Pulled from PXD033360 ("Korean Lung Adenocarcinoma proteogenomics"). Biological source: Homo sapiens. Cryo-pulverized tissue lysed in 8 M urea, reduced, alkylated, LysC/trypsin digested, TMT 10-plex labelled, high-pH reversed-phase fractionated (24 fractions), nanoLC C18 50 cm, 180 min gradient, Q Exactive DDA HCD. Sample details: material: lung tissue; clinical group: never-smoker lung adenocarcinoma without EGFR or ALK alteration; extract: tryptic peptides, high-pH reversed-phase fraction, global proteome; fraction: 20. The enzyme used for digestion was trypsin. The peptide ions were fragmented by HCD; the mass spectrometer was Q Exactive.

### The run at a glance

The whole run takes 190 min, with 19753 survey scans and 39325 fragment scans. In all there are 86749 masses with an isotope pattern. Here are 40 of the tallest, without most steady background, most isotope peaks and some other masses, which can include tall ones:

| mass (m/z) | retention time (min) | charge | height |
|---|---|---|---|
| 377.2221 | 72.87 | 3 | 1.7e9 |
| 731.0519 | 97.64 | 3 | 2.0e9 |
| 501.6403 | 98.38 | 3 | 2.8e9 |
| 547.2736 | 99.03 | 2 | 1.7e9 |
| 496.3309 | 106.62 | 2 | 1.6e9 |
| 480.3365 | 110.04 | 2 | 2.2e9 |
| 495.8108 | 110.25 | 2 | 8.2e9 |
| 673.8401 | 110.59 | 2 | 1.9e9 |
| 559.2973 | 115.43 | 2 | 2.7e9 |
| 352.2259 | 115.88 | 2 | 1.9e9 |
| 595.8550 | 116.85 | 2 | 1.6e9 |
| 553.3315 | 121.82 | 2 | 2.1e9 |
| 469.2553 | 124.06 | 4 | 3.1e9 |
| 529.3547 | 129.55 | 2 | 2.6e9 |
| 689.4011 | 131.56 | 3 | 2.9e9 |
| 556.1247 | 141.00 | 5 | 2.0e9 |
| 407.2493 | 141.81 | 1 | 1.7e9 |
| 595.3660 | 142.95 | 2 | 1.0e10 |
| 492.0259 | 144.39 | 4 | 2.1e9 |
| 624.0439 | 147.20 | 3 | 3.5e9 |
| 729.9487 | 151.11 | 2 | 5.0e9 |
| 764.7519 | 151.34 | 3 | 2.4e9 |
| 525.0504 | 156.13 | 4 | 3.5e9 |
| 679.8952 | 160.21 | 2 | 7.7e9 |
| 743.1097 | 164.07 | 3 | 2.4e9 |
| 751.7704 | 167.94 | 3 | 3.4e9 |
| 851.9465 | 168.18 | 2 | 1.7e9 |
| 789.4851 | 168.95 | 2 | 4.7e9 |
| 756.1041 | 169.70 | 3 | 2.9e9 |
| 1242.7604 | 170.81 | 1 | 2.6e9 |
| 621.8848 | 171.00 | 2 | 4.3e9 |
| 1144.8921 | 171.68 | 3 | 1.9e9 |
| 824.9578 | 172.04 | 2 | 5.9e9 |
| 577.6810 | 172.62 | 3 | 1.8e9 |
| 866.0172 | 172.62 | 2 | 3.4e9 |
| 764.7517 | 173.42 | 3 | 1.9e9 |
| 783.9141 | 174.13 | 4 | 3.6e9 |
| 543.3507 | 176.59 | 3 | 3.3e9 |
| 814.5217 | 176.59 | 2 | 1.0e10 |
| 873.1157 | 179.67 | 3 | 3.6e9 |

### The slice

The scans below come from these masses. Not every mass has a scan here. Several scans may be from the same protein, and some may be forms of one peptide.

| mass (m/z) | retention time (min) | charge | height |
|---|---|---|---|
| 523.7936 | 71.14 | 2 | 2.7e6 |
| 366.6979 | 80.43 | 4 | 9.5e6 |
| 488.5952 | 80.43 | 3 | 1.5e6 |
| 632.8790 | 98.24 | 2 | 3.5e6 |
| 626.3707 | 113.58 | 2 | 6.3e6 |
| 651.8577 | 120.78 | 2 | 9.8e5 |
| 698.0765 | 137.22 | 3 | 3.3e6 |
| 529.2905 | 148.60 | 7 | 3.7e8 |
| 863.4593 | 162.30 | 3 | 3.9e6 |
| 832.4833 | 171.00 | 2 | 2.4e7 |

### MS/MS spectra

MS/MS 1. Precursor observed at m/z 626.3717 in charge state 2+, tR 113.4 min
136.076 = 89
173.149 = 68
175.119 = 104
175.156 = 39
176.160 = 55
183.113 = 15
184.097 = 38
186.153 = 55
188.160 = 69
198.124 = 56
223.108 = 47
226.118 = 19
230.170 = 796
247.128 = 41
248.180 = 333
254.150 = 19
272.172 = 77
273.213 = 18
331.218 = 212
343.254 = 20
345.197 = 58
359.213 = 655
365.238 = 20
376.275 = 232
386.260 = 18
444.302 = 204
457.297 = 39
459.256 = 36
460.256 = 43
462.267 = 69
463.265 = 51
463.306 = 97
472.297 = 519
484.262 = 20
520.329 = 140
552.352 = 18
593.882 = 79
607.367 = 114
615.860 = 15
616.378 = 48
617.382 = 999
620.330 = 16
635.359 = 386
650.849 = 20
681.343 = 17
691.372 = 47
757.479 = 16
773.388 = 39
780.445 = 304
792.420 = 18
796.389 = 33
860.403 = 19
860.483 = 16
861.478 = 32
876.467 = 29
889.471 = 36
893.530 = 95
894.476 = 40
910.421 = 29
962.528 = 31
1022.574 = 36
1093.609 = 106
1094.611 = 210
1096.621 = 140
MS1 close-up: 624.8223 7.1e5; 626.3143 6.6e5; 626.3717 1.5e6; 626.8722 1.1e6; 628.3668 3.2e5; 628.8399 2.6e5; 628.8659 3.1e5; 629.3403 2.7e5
What it could be:
1) (+229.16)-EIYPGSK(+229.16) [99%]
Protein: Magnesium-dependent phosphatase 1 (MDP1, Q86V88)
Identified fragments:
- 136.076: imm(Y)
- 230.170: tag ion
- 331.218: a1
- 359.213: b1
- 376.275: y1
- 444.302: a2
- 463.306: y2
- 472.297: b2
- 520.329: y3
- 607.367: a3
- 617.382: y4
- 635.359: b3
- 780.445: y5
- 876.467: b6
- 893.530: y6

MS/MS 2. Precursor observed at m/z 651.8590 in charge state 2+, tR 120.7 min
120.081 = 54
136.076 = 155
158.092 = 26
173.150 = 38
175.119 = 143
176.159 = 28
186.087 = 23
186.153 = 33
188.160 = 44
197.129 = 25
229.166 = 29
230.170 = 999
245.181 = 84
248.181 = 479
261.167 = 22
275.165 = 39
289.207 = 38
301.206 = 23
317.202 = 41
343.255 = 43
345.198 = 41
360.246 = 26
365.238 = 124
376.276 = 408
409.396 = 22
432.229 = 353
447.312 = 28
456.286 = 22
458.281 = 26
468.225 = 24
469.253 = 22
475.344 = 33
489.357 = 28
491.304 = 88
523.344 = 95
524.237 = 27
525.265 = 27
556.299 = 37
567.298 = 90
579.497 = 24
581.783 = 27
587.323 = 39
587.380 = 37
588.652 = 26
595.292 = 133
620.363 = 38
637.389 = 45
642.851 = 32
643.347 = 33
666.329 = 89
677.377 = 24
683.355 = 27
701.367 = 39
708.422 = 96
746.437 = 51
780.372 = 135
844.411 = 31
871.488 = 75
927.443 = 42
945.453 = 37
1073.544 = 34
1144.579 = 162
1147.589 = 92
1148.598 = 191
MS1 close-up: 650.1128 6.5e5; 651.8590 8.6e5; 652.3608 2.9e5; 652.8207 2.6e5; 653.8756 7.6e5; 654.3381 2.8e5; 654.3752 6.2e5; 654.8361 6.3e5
What it could be:
1) (+229.16)-SDYANFK(+229.16) [99%]
Protein: Receptor-type tyrosine-protein phosphatase epsilon (PTPRE, P23469) (or a close relative)
Identified fragments:
- 120.081: imm(F)
- 136.076: imm(Y)
- 230.170: tag ion
- 289.207: a1
- 317.202: b1
- 376.276: y1
- 432.229: b2
- 523.344: y2
- 567.298: a3
- 595.292: b3
- 620.363: y3-NH3
- 637.389: y3
- 642.851: parent-H2O++
- 643.347: parent-NH3++
- 666.329: b4
- 708.422: y4
- 780.372: b5
- 871.488: y5
- 927.443: b6

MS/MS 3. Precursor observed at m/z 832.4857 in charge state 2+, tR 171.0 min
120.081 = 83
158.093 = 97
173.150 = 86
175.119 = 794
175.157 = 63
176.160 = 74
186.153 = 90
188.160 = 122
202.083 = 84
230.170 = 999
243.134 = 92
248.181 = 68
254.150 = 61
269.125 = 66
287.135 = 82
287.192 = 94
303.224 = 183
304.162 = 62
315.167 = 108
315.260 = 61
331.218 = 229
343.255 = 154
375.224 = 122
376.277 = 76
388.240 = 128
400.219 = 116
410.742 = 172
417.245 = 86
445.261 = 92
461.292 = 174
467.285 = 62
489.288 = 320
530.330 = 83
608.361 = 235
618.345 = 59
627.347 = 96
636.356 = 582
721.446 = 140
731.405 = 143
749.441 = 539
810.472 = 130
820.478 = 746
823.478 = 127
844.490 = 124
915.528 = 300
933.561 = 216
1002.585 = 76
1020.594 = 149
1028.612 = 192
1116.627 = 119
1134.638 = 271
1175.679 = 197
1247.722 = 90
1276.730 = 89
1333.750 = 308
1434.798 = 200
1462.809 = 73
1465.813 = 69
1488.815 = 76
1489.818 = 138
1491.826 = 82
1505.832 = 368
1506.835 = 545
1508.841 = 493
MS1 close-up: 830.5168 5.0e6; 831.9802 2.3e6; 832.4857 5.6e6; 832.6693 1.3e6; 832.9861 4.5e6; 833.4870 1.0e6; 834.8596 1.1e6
What it could be:
1) (+229.16)-TGTFIALSNILER [99%]
Protein: Receptor-type tyrosine-protein phosphatase epsilon (PTPRE, P23469)
Identified fragments:
- 120.081: imm(F)
- 158.093: y1-NH3
- 175.119: y1
- 202.083: SN internal
- 230.170: tag ion
- 243.134: LE internal
- 287.135: y2-NH3
- 303.224: a1
- 304.162: y2
- 315.167: LSN internal
- 331.218: b1
- 388.240: b2
- 400.219: y3-NH3
- 417.245: y3
- 461.292: a3
- 489.288: b3
- 530.330: y4
- 608.361: a4
- 618.345: b4-H2O
- 627.347: y5-NH3
- 636.356: b4
- 721.446: a5
- 731.405: y6
- 749.441: b5
- 820.478: b6
- 823.478: parent-H2O++
- 844.490: y7
- 915.528: y8
- 933.561: b7
- 1002.585: b8-H2O
- 1020.594: b8
- 1028.612: y9
- 1116.627: b9-H2O
- 1134.638: b9
- 1175.679: y10
- 1247.722: b10
- 1276.730: y11
- 1333.750: y12

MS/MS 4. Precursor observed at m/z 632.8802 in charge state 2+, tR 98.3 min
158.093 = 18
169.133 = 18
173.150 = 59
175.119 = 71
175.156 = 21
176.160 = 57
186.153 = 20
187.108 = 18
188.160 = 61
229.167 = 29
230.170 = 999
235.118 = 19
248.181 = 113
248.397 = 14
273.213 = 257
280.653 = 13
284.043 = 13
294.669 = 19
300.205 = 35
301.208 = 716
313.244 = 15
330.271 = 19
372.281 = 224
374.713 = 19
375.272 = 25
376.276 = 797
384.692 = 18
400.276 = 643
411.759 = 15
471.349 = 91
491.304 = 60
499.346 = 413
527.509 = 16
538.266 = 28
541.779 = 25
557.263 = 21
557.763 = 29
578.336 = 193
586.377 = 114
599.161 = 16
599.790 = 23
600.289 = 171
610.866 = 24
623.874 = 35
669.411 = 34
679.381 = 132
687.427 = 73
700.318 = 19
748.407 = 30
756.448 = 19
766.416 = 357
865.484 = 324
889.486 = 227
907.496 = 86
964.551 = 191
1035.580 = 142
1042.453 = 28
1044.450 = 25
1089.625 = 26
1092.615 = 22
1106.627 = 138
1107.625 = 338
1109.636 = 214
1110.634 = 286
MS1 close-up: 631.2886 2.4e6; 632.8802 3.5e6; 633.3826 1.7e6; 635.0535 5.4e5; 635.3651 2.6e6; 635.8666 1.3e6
What it could be:
1) (+229.16)-AVVSTSDK(+229.16) [99%]
Protein: Receptor-type tyrosine-protein phosphatase epsilon (PTPRE, P23469)
Identified fragments:
- 187.108: VS internal
- 230.170: tag ion
- 273.213: a1
- 301.208: b1
- 372.281: a2
- 376.276: y1
- 400.276: b2
- 471.349: a3
- 491.304: y2
- 499.346: b3
- 578.336: y3
- 586.377: b4
- 623.874: parent-H2O++
- 669.411: b5-H2O
- 679.381: y4
- 687.427: b5
- 748.407: y5-H2O
- 756.448: b6-H2O
- 766.416: y5
- 865.484: y6
- 889.486: b7
- 964.551: y7

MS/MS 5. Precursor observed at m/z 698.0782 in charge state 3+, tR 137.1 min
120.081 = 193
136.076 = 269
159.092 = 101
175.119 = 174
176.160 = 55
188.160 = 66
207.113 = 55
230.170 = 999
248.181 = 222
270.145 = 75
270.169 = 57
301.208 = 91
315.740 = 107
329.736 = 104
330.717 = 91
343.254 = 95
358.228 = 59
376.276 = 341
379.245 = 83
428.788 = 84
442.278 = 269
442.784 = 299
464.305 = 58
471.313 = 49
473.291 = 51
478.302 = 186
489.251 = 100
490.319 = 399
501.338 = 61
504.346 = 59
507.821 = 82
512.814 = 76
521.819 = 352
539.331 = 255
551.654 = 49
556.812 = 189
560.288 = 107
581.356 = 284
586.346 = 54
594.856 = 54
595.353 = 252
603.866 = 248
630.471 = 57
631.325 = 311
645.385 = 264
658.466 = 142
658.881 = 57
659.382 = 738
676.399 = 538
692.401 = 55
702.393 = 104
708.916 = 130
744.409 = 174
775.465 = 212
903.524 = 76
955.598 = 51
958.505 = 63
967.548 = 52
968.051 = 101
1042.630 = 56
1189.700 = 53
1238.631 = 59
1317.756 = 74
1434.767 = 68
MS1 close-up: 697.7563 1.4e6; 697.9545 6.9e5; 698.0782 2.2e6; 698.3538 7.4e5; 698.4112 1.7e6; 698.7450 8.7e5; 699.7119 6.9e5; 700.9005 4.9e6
What it could be:
1) (+229.16)-AK(+229.16)PEASFQVWNK(+229.16) [99%]
Protein: Beta-galactoside alpha-2,6-sialyltransferase 1 (ST6GAL1, P15907)
Identified fragments:
- 120.081: imm(F)
- 159.092: imm(W)
- 230.170: tag ion
- 301.208: b1
- 329.736: b2++
- 376.276: y1
- 442.784: b4++
- 473.291: y2-NH3
- 478.302: b5++
- 490.319: y2
- 512.814: b6-H2O++
- 521.819: b6++
- 586.346: b7-H2O++
- 595.353: b7++
- 630.471: a2
- 658.466: b2
- 659.382: b8++
- 676.399: y3
- 692.401: parent-NH3+++
- 708.916: b9++
- 775.465: y4
- 903.524: y5
- 955.598: b5
- 1042.630: b6
- 1189.700: b7
- 1317.756: b8
- 1434.767: y10

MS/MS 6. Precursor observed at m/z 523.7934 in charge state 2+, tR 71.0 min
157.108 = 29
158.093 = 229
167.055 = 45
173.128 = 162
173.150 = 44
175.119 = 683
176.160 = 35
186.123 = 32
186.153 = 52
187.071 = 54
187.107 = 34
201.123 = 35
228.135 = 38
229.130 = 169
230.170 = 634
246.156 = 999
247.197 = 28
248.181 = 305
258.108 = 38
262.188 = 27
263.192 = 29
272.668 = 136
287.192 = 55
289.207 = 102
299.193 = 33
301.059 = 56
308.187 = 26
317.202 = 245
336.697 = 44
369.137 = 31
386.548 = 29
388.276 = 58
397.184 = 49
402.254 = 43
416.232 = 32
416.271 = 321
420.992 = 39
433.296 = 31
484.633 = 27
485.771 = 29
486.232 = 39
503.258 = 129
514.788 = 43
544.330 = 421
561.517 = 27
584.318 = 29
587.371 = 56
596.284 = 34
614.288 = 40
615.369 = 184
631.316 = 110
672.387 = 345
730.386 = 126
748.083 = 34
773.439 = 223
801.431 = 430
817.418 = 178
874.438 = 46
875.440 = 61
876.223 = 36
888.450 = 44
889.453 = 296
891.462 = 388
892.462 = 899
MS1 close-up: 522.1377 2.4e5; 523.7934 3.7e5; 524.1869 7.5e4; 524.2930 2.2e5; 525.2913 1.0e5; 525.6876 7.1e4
What it could be:
1) (+229.16)-SVQAGEAR [99%]
Protein: Glycogenin-2 (GYG2, O15488)
Identified fragments:
- 157.108: y1-H2O
- 158.093: y1-NH3
- 175.119: y1
- 187.071: GE internal
- 228.135: VQ internal
- 229.130: y2-NH3
- 230.170: tag ion
- 246.156: y2
- 258.108: AGE internal
- 289.207: a1
- 317.202: b1
- 388.276: a2
- 416.271: b2
- 486.232: y5-NH3
- 503.258: y5
- 514.788: parent-H2O++
- 544.330: b3
- 587.371: a4
- 614.288: y6-NH3
- 615.369: b4
- 631.316: y6
- 672.387: b5
- 730.386: y7
- 773.439: a6
- 801.431: b6

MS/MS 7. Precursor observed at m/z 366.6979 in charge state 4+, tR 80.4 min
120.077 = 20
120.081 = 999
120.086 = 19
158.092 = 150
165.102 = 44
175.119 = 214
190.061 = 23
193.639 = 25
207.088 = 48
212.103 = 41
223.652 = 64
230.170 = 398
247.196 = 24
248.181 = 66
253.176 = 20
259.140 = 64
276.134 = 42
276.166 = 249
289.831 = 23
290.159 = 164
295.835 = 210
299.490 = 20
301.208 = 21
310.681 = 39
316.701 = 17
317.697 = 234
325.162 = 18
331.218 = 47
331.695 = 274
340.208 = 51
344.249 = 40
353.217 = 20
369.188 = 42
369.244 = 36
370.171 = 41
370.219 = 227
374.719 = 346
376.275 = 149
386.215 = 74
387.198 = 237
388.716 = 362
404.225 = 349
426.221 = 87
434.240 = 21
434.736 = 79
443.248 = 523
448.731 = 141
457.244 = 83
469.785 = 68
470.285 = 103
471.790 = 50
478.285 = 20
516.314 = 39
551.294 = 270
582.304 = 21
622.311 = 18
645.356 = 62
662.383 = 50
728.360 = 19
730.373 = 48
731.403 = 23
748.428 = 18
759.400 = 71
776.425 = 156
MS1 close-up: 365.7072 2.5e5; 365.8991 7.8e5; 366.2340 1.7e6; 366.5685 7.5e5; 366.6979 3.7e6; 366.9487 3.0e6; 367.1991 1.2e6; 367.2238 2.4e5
What it could be:
1) (+229.16)-RFENHFQTR [99%]
Protein: DnaJ homolog subfamily B member 9 (DNAJB9, Q9UBS3)
Identified fragments:
- 120.081: imm(F)
- 158.092: y1-NH3
- 175.119: y1
- 193.639: b1++
- 230.170: tag ion
- 259.140: y2-NH3
- 276.134: FQ internal
- 276.166: y2
- 331.695: b3++
- 386.215: y3-H2O
- 387.198: y3-NH3
- 388.716: b4++
- 404.225: y3
- 448.731: b5-NH3++
- 457.244: b5++
- 516.314: b2-NH3
- 551.294: y4
- 645.356: b3-NH3
- 662.383: b3
- 748.428: a4
- 759.400: b4-NH3
- 776.425: b4

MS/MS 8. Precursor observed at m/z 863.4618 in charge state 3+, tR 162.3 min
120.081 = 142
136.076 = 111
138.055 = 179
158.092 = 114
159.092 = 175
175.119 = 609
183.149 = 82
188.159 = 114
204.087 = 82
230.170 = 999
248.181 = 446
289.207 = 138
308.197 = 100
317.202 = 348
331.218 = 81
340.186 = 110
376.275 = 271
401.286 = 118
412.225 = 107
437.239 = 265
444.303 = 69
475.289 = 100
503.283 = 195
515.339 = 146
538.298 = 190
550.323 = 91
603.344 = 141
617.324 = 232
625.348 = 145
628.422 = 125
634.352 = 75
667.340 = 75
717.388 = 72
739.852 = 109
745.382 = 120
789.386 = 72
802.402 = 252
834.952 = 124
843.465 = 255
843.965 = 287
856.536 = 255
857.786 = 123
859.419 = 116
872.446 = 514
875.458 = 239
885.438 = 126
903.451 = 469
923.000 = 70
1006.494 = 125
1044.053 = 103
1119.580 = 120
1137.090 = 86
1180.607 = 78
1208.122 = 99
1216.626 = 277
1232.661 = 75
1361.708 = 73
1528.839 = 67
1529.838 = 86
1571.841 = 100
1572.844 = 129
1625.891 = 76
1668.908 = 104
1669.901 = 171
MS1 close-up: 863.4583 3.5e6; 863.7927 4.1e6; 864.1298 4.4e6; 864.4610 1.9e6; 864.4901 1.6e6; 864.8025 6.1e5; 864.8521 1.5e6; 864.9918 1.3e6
What it could be:
1) (+229.16)-SWNQGTPPLELLAERESLYR [99%]
Protein: [F-actin]-monooxygenase MICAL2 (MICAL2, O94851)
Identified fragments:
- 136.076: imm(Y)
- 158.092: y1-NH3
- 159.092: imm(W)
- 175.119: y1
- 230.170: tag ion
- 289.207: a1
- 308.197: PPL internal
- 317.202: b1
- 340.186: PLE internal
- 412.225: y6++
- 437.239: PPLE internal
- 475.289: a2
- 503.283: b2
- 538.298: y4
- 550.323: PPLEL internal
- 617.324: b3
- 625.348: y10++
- 667.340: y5
- 717.388: a4
- 745.382: b4
- 802.402: b5
- 834.952: y14-NH3++
- 843.465: y14++
- 843.965: y14++ 13C
- 857.786: parent-NH3+++
- 875.458: a6
- 885.438: b6-H2O
- 903.451: b6
- 1006.494: y8-NH3
- 1119.580: y9-NH3
- 1232.661: y10-NH3
- 1361.708: y11-NH3
- 1571.841: y13-NH3
- 1572.844: y13-NH3 13C
- 1668.908: y14-NH3
- 1669.901: y14-NH3 13C

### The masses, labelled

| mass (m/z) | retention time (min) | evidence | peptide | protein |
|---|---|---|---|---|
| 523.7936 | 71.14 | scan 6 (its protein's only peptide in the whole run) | (+229.16)-SVQAGEAR | GYG2 (rests on one peptide) |
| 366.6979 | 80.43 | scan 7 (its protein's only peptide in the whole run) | (+229.16)-RFENHFQTR | DNAJB9 (rests on one peptide) |
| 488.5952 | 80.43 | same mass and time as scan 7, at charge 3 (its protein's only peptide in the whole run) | (+229.16)-RFENHFQTR | DNAJB9 (rests on one peptide) |
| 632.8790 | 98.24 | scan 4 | (+229.16)-AVVSTSDK(+229.16) | PTPRE |
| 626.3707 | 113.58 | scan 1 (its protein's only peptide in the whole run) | (+229.16)-EIYPGSK(+229.16) | MDP1 (rests on one peptide) |
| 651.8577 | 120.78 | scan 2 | (+229.16)-SDYANFK(+229.16) | PTPRE (or a close relative) |
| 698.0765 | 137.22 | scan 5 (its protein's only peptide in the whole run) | (+229.16)-AK(+229.16)PEASFQVWNK(+229.16) | ST6GAL1 (rests on one peptide) |
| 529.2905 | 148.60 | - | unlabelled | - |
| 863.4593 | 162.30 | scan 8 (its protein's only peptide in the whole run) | (+229.16)-SWNQGTPPLELLAERESLYR | MICAL2 (rests on one peptide) |
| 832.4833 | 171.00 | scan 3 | (+229.16)-TGTFIALSNILER | PTPRE |

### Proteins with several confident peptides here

- Scans 2, 3 and 4: 3 peptides of Receptor-type tyrosine-protein phosphatase epsilon (PTPRE, P23469). These scans cover residues 77-84, 637-649 and 694-700 of its 700 residues. 1 of the peptides could also come from a close relative.